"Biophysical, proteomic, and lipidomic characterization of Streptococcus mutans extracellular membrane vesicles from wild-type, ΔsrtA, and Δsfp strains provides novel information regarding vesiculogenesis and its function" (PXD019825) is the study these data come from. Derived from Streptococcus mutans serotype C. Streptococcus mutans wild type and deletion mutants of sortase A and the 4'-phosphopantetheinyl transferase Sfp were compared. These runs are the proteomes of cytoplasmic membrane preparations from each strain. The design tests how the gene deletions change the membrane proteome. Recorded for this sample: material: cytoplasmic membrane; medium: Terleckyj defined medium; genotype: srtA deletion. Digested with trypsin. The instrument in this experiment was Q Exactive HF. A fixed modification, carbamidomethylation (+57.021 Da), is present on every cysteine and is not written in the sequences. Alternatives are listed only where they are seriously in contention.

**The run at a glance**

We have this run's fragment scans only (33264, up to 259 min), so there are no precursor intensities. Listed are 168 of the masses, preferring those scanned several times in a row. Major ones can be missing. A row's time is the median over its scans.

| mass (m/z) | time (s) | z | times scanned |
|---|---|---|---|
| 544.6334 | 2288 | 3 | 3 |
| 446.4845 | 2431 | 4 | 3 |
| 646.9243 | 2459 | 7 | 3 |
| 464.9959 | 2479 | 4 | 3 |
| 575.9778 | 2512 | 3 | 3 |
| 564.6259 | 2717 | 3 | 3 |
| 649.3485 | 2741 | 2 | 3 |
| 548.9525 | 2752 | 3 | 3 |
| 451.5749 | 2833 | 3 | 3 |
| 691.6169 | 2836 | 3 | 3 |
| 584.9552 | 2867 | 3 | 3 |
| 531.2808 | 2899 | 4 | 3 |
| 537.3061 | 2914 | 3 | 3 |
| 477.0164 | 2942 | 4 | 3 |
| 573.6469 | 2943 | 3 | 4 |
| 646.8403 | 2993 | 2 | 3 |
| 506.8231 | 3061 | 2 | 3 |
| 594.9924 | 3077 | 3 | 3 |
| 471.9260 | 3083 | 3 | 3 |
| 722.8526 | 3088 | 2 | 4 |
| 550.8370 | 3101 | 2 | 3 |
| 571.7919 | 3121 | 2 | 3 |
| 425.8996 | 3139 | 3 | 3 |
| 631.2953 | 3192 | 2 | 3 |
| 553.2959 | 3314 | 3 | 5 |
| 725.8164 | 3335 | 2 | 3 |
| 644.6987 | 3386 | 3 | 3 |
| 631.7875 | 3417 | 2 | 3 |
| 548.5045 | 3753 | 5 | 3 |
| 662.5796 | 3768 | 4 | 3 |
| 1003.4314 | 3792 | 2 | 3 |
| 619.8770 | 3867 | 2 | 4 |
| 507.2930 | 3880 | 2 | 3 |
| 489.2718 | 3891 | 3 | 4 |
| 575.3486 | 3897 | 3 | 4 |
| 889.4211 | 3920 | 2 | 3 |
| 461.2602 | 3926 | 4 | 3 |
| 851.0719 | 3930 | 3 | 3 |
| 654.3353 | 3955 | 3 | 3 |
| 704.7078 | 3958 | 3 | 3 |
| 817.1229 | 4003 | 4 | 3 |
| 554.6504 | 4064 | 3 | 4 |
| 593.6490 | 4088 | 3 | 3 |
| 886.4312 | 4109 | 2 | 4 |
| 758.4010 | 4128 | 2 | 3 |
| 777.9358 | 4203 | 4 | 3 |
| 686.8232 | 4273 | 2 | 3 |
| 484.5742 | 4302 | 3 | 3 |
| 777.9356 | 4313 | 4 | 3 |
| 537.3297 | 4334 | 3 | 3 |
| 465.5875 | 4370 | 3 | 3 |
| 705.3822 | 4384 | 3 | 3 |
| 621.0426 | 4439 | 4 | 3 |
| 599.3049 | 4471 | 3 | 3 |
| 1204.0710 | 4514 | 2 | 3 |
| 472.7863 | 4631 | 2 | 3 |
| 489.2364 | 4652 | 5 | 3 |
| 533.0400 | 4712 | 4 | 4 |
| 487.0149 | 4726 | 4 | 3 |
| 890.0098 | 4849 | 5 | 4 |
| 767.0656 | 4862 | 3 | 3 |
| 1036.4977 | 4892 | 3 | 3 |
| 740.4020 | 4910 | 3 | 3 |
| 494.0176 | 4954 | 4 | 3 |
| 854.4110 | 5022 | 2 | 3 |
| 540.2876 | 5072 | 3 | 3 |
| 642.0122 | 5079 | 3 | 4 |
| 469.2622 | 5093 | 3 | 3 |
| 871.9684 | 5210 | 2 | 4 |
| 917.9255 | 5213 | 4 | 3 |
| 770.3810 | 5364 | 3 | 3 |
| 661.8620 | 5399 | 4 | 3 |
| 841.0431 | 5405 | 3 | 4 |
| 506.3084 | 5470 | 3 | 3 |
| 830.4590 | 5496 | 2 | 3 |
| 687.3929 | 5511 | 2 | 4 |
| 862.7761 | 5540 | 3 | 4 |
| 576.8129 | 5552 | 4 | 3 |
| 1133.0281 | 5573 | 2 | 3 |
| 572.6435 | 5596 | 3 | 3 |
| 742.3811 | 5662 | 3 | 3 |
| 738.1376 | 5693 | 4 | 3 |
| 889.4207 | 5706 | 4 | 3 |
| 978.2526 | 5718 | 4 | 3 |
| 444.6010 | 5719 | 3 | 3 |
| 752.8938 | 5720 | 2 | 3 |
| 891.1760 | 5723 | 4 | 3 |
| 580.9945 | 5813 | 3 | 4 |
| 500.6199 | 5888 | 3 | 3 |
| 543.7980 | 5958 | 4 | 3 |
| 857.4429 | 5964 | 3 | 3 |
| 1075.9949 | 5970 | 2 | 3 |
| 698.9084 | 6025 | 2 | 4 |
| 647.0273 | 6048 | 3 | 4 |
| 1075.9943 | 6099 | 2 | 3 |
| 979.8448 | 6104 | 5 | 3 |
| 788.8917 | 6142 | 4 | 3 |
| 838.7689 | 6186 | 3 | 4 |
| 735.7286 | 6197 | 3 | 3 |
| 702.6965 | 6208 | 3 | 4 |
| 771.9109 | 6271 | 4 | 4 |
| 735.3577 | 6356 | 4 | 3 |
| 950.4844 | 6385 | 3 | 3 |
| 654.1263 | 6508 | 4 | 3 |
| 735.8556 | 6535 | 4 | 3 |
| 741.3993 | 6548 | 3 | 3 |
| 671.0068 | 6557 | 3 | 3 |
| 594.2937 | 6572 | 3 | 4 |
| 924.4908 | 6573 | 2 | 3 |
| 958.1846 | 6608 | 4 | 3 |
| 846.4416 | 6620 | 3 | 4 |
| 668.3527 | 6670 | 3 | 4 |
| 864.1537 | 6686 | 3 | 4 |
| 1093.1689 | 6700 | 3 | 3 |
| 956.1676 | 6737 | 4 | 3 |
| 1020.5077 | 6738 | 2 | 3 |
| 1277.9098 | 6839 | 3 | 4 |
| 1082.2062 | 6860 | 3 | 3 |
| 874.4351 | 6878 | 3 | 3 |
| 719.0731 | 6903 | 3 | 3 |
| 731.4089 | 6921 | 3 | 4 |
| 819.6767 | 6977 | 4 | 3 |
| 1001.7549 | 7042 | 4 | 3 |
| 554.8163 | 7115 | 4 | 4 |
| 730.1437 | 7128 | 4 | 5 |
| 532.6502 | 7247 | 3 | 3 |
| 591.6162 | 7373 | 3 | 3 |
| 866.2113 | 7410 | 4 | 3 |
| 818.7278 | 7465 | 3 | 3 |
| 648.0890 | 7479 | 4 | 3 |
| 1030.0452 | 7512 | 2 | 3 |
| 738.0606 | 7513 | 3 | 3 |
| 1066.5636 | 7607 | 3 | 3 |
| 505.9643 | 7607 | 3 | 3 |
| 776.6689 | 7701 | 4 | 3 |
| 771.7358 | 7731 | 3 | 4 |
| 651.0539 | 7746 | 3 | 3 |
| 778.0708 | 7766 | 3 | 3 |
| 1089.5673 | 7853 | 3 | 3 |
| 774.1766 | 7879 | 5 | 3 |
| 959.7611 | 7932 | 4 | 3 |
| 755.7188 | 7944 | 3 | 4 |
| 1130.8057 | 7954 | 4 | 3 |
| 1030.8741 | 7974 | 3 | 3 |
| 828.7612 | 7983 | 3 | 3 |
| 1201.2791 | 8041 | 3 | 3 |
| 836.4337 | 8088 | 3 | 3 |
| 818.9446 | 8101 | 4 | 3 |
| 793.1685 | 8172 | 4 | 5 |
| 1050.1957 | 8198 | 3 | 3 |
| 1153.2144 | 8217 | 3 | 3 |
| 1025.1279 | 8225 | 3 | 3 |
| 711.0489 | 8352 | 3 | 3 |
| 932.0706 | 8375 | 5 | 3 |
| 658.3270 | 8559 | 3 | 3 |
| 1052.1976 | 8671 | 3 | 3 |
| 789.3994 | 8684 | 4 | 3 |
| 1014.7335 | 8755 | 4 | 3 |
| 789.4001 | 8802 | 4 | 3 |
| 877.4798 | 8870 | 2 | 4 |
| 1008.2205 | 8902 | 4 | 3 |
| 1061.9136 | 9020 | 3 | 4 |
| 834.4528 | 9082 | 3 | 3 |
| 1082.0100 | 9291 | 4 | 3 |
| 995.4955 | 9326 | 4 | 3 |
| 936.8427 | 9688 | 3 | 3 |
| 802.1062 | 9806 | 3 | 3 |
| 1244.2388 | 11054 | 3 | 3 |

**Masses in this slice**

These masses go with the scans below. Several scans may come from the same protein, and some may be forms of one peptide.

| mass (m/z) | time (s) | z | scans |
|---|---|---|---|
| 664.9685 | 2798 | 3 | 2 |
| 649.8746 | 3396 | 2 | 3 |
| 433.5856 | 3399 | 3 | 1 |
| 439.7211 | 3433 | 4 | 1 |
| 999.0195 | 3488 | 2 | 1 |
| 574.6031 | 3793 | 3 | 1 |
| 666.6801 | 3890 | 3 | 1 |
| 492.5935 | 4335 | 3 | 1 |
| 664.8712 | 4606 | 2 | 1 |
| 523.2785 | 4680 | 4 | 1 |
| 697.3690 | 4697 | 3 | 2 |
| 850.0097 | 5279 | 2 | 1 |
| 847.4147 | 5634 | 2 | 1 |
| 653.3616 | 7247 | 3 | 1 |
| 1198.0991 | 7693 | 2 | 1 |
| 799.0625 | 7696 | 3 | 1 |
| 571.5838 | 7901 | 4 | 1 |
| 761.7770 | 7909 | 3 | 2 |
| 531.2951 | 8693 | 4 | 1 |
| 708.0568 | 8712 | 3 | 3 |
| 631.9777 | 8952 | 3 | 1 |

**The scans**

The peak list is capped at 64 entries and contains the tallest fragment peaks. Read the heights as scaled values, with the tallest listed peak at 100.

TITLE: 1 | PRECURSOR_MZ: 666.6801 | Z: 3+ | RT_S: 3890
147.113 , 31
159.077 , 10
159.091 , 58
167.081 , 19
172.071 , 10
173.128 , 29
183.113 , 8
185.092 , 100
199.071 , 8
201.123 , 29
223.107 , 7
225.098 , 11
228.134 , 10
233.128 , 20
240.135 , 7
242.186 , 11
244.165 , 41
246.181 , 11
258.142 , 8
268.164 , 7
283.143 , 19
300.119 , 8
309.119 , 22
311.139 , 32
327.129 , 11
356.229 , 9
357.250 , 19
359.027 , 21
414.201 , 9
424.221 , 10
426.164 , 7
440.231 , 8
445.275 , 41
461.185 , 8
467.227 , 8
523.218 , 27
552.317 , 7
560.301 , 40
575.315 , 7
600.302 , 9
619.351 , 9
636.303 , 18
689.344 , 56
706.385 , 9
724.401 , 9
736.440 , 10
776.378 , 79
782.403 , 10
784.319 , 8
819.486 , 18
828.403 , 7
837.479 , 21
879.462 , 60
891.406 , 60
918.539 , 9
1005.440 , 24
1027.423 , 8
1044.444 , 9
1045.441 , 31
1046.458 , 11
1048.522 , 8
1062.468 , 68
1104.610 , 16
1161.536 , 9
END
Matched peaks:
y1 147.113
GN internal 172.071
TV-CO internal 173.128
TV-H2O internal 183.113
TV internal 201.123
QV internal 228.134
b2 242.186
y2 246.181
FY-CO internal 283.143
FY internal 311.139
y3-H2O 356.229
FYI internal 424.221
y4 445.275
y10-NH3++ 523.218
b4 552.317
y5 560.301
y6 689.344
b6 736.440
y7 776.378
b7-H2O 819.486
b7 837.479
y8 891.406
b8-H2O 918.539
y9 1005.440
y10-H2O 1044.444
y10-NH3 1045.441
y10 1062.468
y11 1161.536
Peptide: IKFYIATVGNN[Deamidated]SEDAQVK, 95%
From: Phosphoglucomutase (IGS65_002860, A0AAX1K4R5)

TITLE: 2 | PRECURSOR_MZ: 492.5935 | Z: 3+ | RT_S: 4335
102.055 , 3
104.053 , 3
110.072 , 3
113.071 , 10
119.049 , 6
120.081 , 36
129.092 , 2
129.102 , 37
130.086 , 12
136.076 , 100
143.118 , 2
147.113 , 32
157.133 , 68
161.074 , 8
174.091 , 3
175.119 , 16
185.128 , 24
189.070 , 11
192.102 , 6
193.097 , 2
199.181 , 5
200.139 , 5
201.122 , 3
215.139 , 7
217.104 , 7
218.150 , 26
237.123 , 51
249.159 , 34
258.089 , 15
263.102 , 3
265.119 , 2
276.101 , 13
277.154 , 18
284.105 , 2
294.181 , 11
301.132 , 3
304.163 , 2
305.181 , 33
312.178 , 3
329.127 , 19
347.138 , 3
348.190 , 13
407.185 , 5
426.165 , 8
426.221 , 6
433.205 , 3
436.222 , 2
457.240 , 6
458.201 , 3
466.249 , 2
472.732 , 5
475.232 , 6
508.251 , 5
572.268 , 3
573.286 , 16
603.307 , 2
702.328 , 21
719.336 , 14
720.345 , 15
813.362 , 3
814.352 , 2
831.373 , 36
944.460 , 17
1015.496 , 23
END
Matched peaks:
imm E 102.055
imm H 110.072
imm F 120.081
imm Y 136.076
a2 157.133
y1 175.119
b2 185.128
LY-CO internal 249.159
LY internal 277.154
y2 312.178
b3 348.190
y6-H2O++ 407.185
y3 426.221
y7++ 472.732
y8++ 508.251
y4 573.286
y5 702.328
y6-H2O 813.362
y6-NH3 814.352
y6 831.373
y7 944.460
y8 1015.496
Peptide: ALYLAIEEFNHR, 99%
From: Isoprenyl transferase (uppS, Q8DSJ7)

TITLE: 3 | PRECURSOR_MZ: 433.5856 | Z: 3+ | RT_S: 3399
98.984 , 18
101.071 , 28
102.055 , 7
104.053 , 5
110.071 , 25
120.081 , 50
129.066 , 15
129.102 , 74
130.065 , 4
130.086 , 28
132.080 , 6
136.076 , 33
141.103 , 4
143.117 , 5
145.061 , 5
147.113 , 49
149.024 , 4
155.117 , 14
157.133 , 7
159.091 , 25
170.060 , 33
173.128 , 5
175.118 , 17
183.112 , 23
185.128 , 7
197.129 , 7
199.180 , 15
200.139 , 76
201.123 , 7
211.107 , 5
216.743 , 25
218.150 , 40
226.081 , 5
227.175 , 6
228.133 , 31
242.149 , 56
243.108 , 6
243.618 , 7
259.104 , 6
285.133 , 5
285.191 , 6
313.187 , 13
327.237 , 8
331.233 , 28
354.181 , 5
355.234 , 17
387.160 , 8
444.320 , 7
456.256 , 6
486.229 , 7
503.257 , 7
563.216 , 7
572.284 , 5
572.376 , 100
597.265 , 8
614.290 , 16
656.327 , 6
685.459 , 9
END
Matched peaks:
imm Q 101.071
y1-H2O 129.102
y1-NH3 130.086
y1 147.113
a2 200.139
y2-NH3 201.123
b2-NH3 211.107
y2 218.150
b2 228.133
IGA internal 242.149
SGN internal 259.104
y3 331.233
b4-H2O 354.181
IGAI internal 355.234
SGNQ internal 387.160
y4 444.320
b5 486.229
y6 572.376
b6-NH3 597.265
b6 614.290
y7 685.459
Peptide: NLSGNQIGAIIAK, 99%
From: Phosphoglucomutase (IGS65_002860, A0AAX1K4R5)

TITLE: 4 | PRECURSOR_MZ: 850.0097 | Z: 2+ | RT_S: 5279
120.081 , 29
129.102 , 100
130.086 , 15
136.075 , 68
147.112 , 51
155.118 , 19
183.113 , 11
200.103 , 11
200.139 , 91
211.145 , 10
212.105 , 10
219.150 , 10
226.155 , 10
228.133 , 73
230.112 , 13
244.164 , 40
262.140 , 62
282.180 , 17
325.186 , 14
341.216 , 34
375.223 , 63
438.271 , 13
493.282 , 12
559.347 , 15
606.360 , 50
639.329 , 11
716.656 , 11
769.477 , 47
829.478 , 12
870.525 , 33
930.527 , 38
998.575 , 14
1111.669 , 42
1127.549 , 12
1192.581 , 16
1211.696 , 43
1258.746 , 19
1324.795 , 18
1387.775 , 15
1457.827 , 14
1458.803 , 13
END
Matched peaks:
imm F 120.081
y1-H2O 129.102
y1-NH3 130.086
y1 147.112
AQ internal 200.103
PI internal 211.145
QT internal 230.112
y2 262.140
PIA internal 282.180
y3 375.223
y5 559.347
b11++ 606.360
y7 769.477
b7 829.478
y8 870.525
b8 930.527
y9 998.575
y10 1111.669
b11 1211.696
y11 1258.746
b12 1324.795
y13 1457.827
Peptide: KLAQFLQTPIAIIDK, 99%
From: Ribose-phosphate pyrophosphokinase 1 (prs1, Q8DWM2)

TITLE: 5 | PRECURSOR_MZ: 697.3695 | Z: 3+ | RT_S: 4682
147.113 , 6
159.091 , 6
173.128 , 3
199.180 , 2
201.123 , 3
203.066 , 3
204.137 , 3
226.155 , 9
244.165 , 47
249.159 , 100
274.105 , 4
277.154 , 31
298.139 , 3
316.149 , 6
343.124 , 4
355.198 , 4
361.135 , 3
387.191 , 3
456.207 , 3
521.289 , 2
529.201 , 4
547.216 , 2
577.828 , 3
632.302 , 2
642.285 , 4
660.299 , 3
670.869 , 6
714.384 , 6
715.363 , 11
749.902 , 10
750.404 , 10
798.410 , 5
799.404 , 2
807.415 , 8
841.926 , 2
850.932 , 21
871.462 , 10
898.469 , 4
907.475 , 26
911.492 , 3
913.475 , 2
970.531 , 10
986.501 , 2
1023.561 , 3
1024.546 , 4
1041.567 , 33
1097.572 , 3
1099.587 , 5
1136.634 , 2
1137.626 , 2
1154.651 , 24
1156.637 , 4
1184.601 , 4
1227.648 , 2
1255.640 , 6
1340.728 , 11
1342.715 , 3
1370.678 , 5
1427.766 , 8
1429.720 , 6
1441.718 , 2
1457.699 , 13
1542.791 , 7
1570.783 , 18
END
Matched peaks:
y1 147.113
imm W 159.091
LS-CO internal 173.128
LS internal 201.123
SD internal 203.066
y2-H2O 226.155
y2 244.165
a2 249.159
SDA internal 274.105
b2 277.154
LSD-H2O internal 298.139
LSD internal 316.149
y3-H2O 355.198
SDAS internal 361.135
y10++ 521.289
y11++ 577.828
y12++ 670.869
y13++ 714.384
y7 715.363
y14++ 749.902
y14++ iso1 750.404
y15-H2O++ 798.410
y15++ 807.415
y16-H2O++ 841.926
y16++ 850.932
y8 871.462
y17-H2O++ 898.469
y17++ 907.475
y9 970.531
y10-H2O 1023.561
y10-NH3 1024.546
y10 1041.567
y11-H2O 1136.634
y11-NH3 1137.626
y11 1154.651
y12 1340.728
y13 1427.766
b14-NH3 1542.791
Peptide: YILSDASWIAVRPSGTEPK, 99%
From: Phosphoglucomutase (IGS65_002860, A0AAX1K4R5)

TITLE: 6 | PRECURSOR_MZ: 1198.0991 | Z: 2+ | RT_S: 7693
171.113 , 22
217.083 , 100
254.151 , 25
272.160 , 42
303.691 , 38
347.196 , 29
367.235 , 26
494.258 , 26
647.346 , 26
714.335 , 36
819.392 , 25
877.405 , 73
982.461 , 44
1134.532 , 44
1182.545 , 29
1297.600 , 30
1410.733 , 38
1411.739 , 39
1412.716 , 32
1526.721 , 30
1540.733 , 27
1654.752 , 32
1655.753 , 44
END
Matched peaks:
b2 171.113
b3-H2O 254.151
b3 272.160
y3 347.196
b4-H2O 367.235
y4 494.258
y6 714.335
y7 877.405
y9 1134.532
y10 1297.600
y13 1654.752
y13 iso1 1655.753
Peptide: GLTLADGIDEIYKEYGYFAEK, 90%
From: Phosphoglucomutase (IGS65_002860, A0AAX1K4R5)

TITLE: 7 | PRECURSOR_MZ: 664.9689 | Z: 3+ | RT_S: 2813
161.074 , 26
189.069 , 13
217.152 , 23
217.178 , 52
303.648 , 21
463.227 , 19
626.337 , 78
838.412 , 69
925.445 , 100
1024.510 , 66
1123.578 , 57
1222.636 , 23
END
Matched peaks:
a2 161.074
b2 189.069
y9++ 463.227
y6 626.337
y8 838.412
y9 925.445
y10 1024.510
y11 1123.578
y12 1222.636
Peptide: GMCGSDYVVVSPDHGGVTR, 90%
From: Ribose-phosphate pyrophosphokinase 1 (prs1, Q8DWM2)

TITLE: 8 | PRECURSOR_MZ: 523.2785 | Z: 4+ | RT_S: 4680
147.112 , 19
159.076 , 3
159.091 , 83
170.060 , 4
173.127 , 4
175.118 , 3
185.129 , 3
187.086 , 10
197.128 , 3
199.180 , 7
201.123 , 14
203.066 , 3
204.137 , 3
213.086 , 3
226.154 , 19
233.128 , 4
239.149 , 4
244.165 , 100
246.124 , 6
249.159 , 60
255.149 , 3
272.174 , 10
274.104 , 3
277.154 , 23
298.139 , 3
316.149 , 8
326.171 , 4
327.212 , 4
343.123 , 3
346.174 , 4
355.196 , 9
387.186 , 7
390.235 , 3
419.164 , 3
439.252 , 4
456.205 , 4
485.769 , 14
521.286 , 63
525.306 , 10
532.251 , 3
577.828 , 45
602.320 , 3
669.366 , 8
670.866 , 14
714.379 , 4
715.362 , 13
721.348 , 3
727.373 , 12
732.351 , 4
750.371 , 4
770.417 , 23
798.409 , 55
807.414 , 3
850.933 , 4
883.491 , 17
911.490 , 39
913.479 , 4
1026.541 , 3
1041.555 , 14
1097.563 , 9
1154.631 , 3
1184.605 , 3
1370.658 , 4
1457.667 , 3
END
The same neutral mass as scan 5, at another charge and at about the same time. Shared peaks include that scan's y10, y10++, y11, y11++, y12++, y13++, y15++ and y16++.
Matched peaks:
y1 147.112
AS internal 159.076
imm W 159.091
LS-CO internal 173.127
IA internal 185.129
LS internal 201.123
SD internal 203.066
y2-H2O 226.154
y2 244.165
a2 249.159
SDA internal 274.104
b2 277.154
LSD-H2O internal 298.139
LSD internal 316.149
AVR internal 327.212
y3-H2O 355.196
LSDA internal 387.186
b3 390.235
y9++ 485.769
y10++ 521.286
y11++ 577.828
y12++ 670.866
y13++ 714.379
y7 715.362
b7-H2O 732.351
b7 750.371
y15-H2O++ 798.409
y15++ 807.414
y16++ 850.933
y10 1041.555
y11 1154.631
Peptide: YILSDASWIAVRPSGTEPK, 99%
From: Phosphoglucomutase (IGS65_002860, A0AAX1K4R5)

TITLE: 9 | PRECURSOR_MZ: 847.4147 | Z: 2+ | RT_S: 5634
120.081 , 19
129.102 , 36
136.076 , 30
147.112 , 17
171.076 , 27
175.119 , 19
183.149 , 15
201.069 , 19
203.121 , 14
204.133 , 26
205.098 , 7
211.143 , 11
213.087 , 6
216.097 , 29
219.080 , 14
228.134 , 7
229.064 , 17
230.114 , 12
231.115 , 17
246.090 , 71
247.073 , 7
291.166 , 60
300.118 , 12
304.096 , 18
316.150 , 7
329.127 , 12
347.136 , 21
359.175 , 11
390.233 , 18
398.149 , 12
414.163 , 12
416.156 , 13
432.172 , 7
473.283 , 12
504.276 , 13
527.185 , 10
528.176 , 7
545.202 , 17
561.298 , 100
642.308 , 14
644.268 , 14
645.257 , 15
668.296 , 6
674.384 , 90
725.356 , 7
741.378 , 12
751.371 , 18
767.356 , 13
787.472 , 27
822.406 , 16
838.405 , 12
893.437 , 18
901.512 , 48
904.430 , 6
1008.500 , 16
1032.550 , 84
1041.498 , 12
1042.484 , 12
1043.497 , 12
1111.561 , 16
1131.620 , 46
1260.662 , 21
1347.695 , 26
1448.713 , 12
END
Matched peaks:
y1-H2O 129.102
y1 147.112
VM-CO internal 203.121
y2 204.133
NT internal 216.097
NI internal 228.134
b2-NH3 229.064
VM internal 231.115
b2 246.090
y3 291.166
SEV internal 316.150
b3-H2O 329.127
b3 347.136
MNI internal 359.175
y4 390.233
b4-H2O 416.156
NTSE internal 432.172
y5 504.276
b5-H2O 545.202
y6 561.298
b6-H2O 644.268
b6-NH3 645.257
y7 674.384
y8 787.472
precursor-H2O++ 838.405
y9 901.512
y10 1032.550
y11 1131.620
y12 1260.662
y13 1347.695
Peptide: MNTSEVMNIIGNVSGK, 99%
From: Ribose-phosphate pyrophosphokinase 1 (prs1, Q8DWM2)

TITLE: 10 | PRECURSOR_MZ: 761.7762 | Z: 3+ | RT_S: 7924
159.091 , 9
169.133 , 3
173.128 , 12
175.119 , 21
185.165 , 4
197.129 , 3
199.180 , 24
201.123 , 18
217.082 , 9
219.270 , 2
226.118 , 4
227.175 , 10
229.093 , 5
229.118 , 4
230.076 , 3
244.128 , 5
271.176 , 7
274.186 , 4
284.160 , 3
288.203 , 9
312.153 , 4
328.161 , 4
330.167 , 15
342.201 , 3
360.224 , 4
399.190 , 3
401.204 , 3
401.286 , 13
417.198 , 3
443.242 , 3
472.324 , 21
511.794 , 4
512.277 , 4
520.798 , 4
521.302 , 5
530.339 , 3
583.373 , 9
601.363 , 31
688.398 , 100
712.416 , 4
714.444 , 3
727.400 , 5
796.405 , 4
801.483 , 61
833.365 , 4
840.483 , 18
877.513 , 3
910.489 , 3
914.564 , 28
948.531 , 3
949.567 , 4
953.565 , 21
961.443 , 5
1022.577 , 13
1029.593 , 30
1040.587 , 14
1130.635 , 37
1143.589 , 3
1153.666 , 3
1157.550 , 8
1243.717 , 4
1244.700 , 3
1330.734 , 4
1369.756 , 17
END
Matched peaks:
IS-CO internal 173.128
y1 175.119
a2 199.180
IS internal 201.123
TD internal 217.082
b2 227.175
ID internal 229.118
DK internal 244.128
y2-NH3 271.176
y2 288.203
ITD-H2O internal 312.153
ITD internal 330.167
b3 342.201
ISEA internal 401.204
y3 401.286
SITD internal 417.198
y4 472.324
b9-H2O++ 511.794
b9++ 520.798
b9++ iso1 521.302
b5 583.373
y5 601.363
y6 688.398
b6 712.416
y7 801.483
b7 840.483
y8 914.564
b8 953.565
b9-H2O 1022.577
y9 1029.593
b9 1040.587
y10 1130.635
b10 1153.666
y11 1243.717
y12 1330.734
b12 1369.756
Peptide: LIDKIEQISITDLISEAIIR, 99%
From: Ribose-phosphate pyrophosphokinase 1 (prs1, Q8DWM2)
Probable second peptide in the scan: NNVASVTFADNEAAYLAGIAAAK, 3+, precursor 761.05. Ions: b2 229.093, b3 328.161, y4 360.224, y8 714.444, y9 877.513

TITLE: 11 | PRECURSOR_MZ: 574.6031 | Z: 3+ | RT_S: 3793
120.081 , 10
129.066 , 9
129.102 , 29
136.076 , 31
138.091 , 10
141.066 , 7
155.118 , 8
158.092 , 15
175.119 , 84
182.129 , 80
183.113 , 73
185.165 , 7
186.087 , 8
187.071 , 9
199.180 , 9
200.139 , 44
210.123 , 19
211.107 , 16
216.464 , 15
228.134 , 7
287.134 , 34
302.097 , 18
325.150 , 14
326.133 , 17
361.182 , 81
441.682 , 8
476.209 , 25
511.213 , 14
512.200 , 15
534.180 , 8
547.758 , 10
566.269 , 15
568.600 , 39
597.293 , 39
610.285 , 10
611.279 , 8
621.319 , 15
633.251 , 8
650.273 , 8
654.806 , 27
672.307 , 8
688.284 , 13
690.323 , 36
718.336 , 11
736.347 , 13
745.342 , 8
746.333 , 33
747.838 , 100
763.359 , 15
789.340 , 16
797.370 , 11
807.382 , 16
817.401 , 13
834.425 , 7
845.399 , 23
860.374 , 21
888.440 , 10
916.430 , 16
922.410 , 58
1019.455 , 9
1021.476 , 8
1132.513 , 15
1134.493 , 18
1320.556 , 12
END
Matched peaks:
y1-NH3 158.092
y1 175.119
DA internal 187.071
a2 200.139
b2-H2O 210.123
b2-NH3 211.107
b2 228.134
y5++ 287.134
DAD internal 302.097
b3-H2O 325.150
b3-NH3 326.133
y3 361.182
y4 476.209
b5-NH3 534.180
precursor-H2O+++ 568.600
b6-NH3 633.251
b6 650.273
y12++ 654.806
y6 688.284
y13++ 690.323
b7-H2O 745.342
b7-NH3 746.333
y14++ 747.838
b7 763.359
y7 789.340
y15++ 797.370
b8-NH3 845.399
y8 860.374
b9-NH3 916.430
b11-NH3 1132.513
Peptide: QVDADVLVATDPDADR + a sodium ion in place of a proton (+21.982 Da) (site open), 90%
From: Phosphoglucomutase (IGS65_002860, A0AAX1K4R5)

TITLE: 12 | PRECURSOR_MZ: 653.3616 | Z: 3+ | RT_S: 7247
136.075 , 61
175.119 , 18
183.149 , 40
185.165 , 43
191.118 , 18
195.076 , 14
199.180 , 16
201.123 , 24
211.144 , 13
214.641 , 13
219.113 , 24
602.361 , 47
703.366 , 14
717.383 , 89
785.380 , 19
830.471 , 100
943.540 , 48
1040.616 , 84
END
Matched peaks:
y1 175.119
PL-CO internal 183.149
a2 191.118
TV internal 201.123
PL internal 211.144
b2 219.113
y5 602.361
y6 717.383
y7 830.471
y9 1040.616
Peptide: FALLDDATAPLIDNITVR, 90%
From: Fructan hydrolase (fruA, A0A0A8KA24)

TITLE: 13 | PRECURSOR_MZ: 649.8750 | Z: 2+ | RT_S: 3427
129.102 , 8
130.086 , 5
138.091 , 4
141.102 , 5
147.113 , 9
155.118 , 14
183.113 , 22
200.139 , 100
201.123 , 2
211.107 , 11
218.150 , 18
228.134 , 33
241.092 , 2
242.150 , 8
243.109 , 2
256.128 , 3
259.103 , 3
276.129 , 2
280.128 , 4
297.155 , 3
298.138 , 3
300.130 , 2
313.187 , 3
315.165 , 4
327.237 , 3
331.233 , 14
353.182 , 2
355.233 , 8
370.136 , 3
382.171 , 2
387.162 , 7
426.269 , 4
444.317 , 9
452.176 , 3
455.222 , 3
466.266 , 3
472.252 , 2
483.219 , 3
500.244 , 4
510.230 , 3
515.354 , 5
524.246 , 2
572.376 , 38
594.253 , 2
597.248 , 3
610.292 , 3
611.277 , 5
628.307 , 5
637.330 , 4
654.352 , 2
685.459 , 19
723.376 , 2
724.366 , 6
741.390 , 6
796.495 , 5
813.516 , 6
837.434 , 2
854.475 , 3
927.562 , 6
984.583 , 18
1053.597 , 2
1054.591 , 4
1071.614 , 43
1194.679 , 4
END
Same neutral mass as scan 3, at another charge and at about the same time. Shared peaks include that scan's b2, y1, y2, y3, y4, y6 and y7.
Matched peaks:
y1-H2O 129.102
y1-NH3 130.086
y1 147.113
a2 200.139
y2-NH3 201.123
b2-NH3 211.107
y2 218.150
b2 228.134
SGN-H2O internal 241.092
QI internal 242.150
NQ internal 243.109
SGN internal 259.103
b3-H2O 297.155
b3-NH3 298.138
GNQ internal 300.130
b3 315.165
y3 331.233
IGAI internal 355.233
SGNQ internal 387.162
y4 444.317
y5 515.354
y6 572.376
y7 685.459
y8-NH3 796.495
y8 813.516
y9 927.562
y10 984.583
y11-H2O 1053.597
y11-NH3 1054.591
y11 1071.614
Peptide: NLSGNQIGAIIAK, 99%
From: Phosphoglucomutase (IGS65_002860, A0AAX1K4R5)

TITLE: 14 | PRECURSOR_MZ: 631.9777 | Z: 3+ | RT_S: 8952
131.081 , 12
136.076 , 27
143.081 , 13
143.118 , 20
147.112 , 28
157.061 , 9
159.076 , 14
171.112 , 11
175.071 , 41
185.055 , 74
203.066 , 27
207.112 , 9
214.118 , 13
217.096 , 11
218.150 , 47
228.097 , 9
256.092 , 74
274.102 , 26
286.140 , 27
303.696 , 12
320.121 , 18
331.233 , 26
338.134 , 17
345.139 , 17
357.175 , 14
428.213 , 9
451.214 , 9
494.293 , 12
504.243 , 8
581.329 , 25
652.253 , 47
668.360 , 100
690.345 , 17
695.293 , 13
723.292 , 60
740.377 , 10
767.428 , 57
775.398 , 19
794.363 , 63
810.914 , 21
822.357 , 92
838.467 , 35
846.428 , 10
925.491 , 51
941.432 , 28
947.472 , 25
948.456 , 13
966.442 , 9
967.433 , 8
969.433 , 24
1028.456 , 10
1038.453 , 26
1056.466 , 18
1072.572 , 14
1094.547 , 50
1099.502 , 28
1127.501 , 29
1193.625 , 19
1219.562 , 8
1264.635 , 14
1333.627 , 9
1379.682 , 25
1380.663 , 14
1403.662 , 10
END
Matched peaks: nothing assigned
Peptide: no peptide assigned

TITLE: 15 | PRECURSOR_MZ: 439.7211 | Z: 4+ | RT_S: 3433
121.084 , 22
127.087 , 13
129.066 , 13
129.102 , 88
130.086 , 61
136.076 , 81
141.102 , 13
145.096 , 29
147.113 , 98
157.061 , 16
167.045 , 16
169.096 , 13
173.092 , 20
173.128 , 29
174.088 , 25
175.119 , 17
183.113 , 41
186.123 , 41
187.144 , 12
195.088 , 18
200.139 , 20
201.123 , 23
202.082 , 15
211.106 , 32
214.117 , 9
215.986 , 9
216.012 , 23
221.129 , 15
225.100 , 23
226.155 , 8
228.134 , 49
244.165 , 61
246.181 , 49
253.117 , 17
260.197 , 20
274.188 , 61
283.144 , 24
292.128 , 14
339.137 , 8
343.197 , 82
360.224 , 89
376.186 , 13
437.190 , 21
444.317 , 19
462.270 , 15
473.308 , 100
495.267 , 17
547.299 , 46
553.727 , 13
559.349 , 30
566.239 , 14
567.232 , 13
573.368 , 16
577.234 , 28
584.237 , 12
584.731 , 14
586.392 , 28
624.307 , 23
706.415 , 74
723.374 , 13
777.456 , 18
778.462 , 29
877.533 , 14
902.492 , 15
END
Matched peaks:
y1-H2O 129.102
y1-NH3 130.086
imm Y 136.076
y1 147.113
y2 246.181
a2 283.144
b4 495.267
y14++ 723.374
Peptide: FYIATVGNNSEDAQVK, 70% / VQFTEM[Oxidation]GVDGMLTAIK, 5%
From: Phosphoglucomutase (IGS65_002860, A0AAX1K4R5), if the peptide is right

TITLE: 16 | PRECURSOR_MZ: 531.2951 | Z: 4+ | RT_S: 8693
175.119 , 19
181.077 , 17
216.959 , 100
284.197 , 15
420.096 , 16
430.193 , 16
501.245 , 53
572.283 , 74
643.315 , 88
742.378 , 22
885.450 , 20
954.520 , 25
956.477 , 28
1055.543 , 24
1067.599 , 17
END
Matched peaks:
y1 175.119
AVL internal 284.197
b4 430.193
y3 501.245
y4 572.283
y5 643.315
b7 742.378
y7 885.450
b9 954.520
y8 956.477
y9 1055.543
b10 1067.599
Peptide: DKDAIQAVLIVAEIAAYYR, 99%
From: Phosphoglucomutase (IGS65_002860, A0AAX1K4R5)

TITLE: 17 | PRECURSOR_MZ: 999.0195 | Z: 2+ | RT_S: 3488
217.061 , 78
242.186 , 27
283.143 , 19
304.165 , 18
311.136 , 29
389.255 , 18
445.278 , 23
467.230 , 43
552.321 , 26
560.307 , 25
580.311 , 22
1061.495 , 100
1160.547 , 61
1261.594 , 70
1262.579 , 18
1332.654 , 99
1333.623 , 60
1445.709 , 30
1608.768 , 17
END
Relative to scan 1, the neutral mass is about 0.99 Da lighter. Recurring here: scan 1's b2, b4, y4 and y5. Moved by the same mass: that scan's y10 to 1061.495, y11 to 1160.547.
Matched peaks:
b2 242.186
FY-CO internal 283.143
FY internal 311.136
b3 389.255
y4 445.278
b4 552.321
y5 560.307
y10 1061.495
y11 1160.547
y12 1261.594
y13 1332.654
y14 1445.709
y15 1608.768
Peptide: IKFYIATVGNNSEDAQVK, 99%
From: Phosphoglucomutase (IGS65_002860, A0AAX1K4R5)

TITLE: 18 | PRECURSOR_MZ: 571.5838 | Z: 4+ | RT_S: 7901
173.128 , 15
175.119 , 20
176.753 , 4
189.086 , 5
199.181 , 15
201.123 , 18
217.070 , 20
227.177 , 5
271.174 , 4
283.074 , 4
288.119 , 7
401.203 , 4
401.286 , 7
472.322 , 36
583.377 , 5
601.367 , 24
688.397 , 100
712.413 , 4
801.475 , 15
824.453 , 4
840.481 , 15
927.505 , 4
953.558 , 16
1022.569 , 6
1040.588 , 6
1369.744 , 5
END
The same neutral mass as scan 10, at another charge and at about the same time. The peaks in common include that scan's b9, b12, y1, y3, y4, y5, y6 and y7.
Matched peaks:
IS-CO internal 173.128
y1 175.119
a2 199.181
IS internal 201.123
b2 227.177
y2-NH3 271.174
SEA internal 288.119
ISEA internal 401.203
y3 401.286
y4 472.322
b5 583.377
y5 601.367
y6 688.397
b6 712.413
y7 801.475
b7 840.481
b8 953.558
b9-H2O 1022.569
b9 1040.588
b12 1369.744
Peptide: LIDKIEQISITDLISEAIIR, 99%
From: Ribose-phosphate pyrophosphokinase 1 (prs1, Q8DWM2)

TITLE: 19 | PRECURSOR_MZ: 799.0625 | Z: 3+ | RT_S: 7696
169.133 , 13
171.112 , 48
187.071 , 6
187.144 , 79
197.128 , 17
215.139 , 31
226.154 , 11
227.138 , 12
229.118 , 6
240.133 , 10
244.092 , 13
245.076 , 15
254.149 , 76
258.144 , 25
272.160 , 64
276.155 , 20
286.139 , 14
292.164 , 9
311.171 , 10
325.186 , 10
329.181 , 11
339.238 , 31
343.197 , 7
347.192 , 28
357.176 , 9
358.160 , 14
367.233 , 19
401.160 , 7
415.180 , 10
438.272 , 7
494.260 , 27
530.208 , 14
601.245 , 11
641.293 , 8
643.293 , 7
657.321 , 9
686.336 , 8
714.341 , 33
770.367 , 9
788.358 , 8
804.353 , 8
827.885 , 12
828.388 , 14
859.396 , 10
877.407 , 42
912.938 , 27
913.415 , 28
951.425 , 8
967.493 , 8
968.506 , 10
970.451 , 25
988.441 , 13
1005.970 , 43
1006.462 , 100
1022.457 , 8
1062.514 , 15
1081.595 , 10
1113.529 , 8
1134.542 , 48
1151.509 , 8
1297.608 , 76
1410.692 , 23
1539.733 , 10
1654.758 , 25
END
Same neutral mass as scan 6, at another charge and at about the same time. Shared peaks include that scan's b3, y3, y4, y6, y7, y9, y10 and y13.
Matched peaks:
b2 171.112
AD internal 187.071
LT-CO internal 187.144
LT-H2O internal 197.128
LT internal 215.139
ID internal 229.118
ADG internal 244.092
DE internal 245.076
b3-H2O 254.149
y2-H2O 258.144
b3 272.160
y2 276.155
DGI internal 286.139
YK internal 292.164
y3-H2O 329.181
y3 347.192
LADG internal 357.176
IDE internal 358.160
b4-H2O 367.233
GIDE internal 415.180
b5-H2O 438.272
y4 494.260
y5 657.321
y6 714.341
y12++ 770.367
y13++ 827.885
y13++ iso1 828.388
y7-H2O 859.396
y7 877.407
y15++ 912.938
y16++ 970.451
y8-H2O 988.441
y17++ 1005.970
y18++ 1062.514
y9 1134.542
y10 1297.608
y11 1410.692
y12 1539.733
y13 1654.758
Peptide: GLTLADGIDEIYKEYGYFAEK, 99%
From: Phosphoglucomutase (IGS65_002860, A0AAX1K4R5)

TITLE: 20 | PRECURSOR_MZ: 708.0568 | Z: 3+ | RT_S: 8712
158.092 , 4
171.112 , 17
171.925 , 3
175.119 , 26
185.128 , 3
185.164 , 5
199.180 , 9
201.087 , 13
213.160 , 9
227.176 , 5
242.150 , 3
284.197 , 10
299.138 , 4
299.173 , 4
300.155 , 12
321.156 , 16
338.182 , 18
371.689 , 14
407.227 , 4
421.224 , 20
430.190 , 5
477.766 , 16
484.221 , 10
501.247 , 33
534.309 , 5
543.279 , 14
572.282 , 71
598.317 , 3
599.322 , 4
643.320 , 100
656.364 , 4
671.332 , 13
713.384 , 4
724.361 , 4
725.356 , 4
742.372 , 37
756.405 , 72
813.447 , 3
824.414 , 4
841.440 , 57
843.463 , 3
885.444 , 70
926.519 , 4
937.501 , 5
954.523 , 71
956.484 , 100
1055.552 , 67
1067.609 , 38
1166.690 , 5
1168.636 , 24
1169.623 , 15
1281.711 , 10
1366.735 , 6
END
The same neutral mass as scan 16, in a different charge state and at about the same time. The peaks in common include that scan's b10, y1, y3, y4, y5, y7, y8 and y9.
Matched peaks:
y1-NH3 158.092
AV internal 171.112
y1 175.119
AI internal 185.128
VL-CO internal 185.164
LI-CO internal 199.180
AE internal 201.087
VL internal 213.160
LI internal 227.176
IQ internal 242.150
AVL internal 284.197
QAV internal 299.173
DAI internal 300.155
y2-NH3 321.156
y2 338.182
b7++ 371.689
b8++ 421.224
b4 430.190
b9++ 477.766
y3-NH3 484.221
y3 501.247
b10++ 534.309
b5 543.279
y4 572.282
y5 643.320
b6 671.332
b7-H2O 724.361
b7 742.372
y6 756.405
a8 813.447
b8-NH3 824.414
b8 841.440
y7 885.444
b9-NH3 937.501
b9 954.523
y8 956.484
y9 1055.552
b10 1067.609
y10 1168.636
y11 1281.711
Peptide: DKDAIQAVLIVAEIAAYYR, 99%
From: Phosphoglucomutase (IGS65_002860, A0AAX1K4R5)

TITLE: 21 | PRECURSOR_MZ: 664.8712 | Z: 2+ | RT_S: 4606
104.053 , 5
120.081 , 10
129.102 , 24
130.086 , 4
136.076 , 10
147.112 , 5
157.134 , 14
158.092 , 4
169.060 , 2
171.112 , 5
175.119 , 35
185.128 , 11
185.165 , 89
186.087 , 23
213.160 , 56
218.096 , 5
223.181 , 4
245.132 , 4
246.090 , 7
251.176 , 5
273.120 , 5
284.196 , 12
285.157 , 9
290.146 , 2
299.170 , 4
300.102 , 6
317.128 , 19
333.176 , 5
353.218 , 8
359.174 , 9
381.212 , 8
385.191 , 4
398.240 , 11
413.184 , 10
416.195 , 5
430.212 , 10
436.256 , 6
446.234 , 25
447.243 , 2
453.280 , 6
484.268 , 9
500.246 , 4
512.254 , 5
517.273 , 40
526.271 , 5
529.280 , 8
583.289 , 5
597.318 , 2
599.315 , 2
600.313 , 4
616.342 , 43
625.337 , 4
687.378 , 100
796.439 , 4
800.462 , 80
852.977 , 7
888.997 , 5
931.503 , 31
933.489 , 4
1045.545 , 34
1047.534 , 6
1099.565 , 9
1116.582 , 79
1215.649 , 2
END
Matched peaks:
imm M 104.053
LA-CO internal 157.134
y1-NH3 158.092
VA internal 171.112
y1 175.119
LA internal 185.128
a2 185.165
AN internal 186.087
b2 213.160
NM-CO internal 218.096
ML internal 245.132
NM internal 246.090
y2-NH3 273.120
b3 284.196
VAN internal 285.157
y2 290.146
AVAG internal 299.170
ANM internal 317.128
NML internal 359.174
b4-NH3 381.212
b4 398.240
VANM internal 416.195
ANML internal 430.212
y4 446.234
y5-NH3 500.246
b5-NH3 512.254
y5 517.273
b5 529.280
y6-NH3 599.315
y6 616.342
b6-NH3 625.337
y7 687.378
y8 800.462
y9 931.503
y10 1045.545
y11-NH3 1099.565
y11 1116.582
y12 1215.649
Peptide: LVANMLAVAGVDR, 99%
From: Ribose-phosphate pyrophosphokinase 1 (prs1, Q8DWM2)

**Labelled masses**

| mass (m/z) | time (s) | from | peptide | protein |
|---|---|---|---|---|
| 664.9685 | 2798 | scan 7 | GMCGSDYVVVSPDHGGVTR | prs1 |
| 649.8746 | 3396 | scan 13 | NLSGNQIGAIIAK | Phosphoglucomutase (A0AAX1K4R5) |
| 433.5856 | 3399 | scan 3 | NLSGNQIGAIIAK | Phosphoglucomutase (A0AAX1K4R5) |
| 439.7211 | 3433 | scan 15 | FYIATVGNNSEDAQVK (uncertain) | Phosphoglucomutase (A0AAX1K4R5), if the peptide is right |
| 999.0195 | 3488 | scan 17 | IKFYIATVGNNSEDAQVK | Phosphoglucomutase (A0AAX1K4R5) |
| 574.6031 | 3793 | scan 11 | QVDADVLVATDPDADR plus a sodium ion in place of a proton (+21.982 Da), site not determined | Phosphoglucomutase (A0AAX1K4R5) |
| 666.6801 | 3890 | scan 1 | IKFYIATVGNN[Deamidated]SEDAQVK | Phosphoglucomutase (A0AAX1K4R5) |
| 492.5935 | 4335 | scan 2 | ALYLAIEEFNHR | uppS |
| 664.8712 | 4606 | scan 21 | LVANMLAVAGVDR | prs1 |
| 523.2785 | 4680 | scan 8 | YILSDASWIAVRPSGTEPK | Phosphoglucomutase (A0AAX1K4R5) |
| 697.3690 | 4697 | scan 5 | YILSDASWIAVRPSGTEPK | Phosphoglucomutase (A0AAX1K4R5) |
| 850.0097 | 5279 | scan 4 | KLAQFLQTPIAIIDK | prs1 |
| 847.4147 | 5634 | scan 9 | MNTSEVMNIIGNVSGK | prs1 |
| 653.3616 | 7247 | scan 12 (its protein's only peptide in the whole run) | FALLDDATAPLIDNITVR | fruA (rests on one peptide) |
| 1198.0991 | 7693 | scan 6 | GLTLADGIDEIYKEYGYFAEK | Phosphoglucomutase (A0AAX1K4R5) |
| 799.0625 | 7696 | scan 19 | GLTLADGIDEIYKEYGYFAEK | Phosphoglucomutase (A0AAX1K4R5) |
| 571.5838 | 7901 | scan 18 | LIDKIEQISITDLISEAIIR | prs1 |
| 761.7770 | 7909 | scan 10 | LIDKIEQISITDLISEAIIR | prs1 |
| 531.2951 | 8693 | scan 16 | DKDAIQAVLIVAEIAAYYR | Phosphoglucomutase (A0AAX1K4R5) |
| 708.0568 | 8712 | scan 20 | DKDAIQAVLIVAEIAAYYR | Phosphoglucomutase (A0AAX1K4R5) |
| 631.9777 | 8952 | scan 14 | unassigned | - |

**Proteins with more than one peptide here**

- Scans 1, 3, 5, 6, 8, 11, 13, 16, 17, 19 and 20: 6 peptides of Phosphoglucomutase (IGS65_002860, A0AAX1K4R5). These scans cover residues 293-308, 322-334, 416-434, 437-457 and 522-558 of its 571 residues. Scan 15 may belong here too.
- Scans 4, 7, 9, 10, 18 and 21: 5 peptides of Ribose-phosphate pyrophosphokinase 1 (prs1, Q8DWM2). These scans cover residues 113-125, 161-179, 182-196, 203-218 and 286-305 of its 322 residues.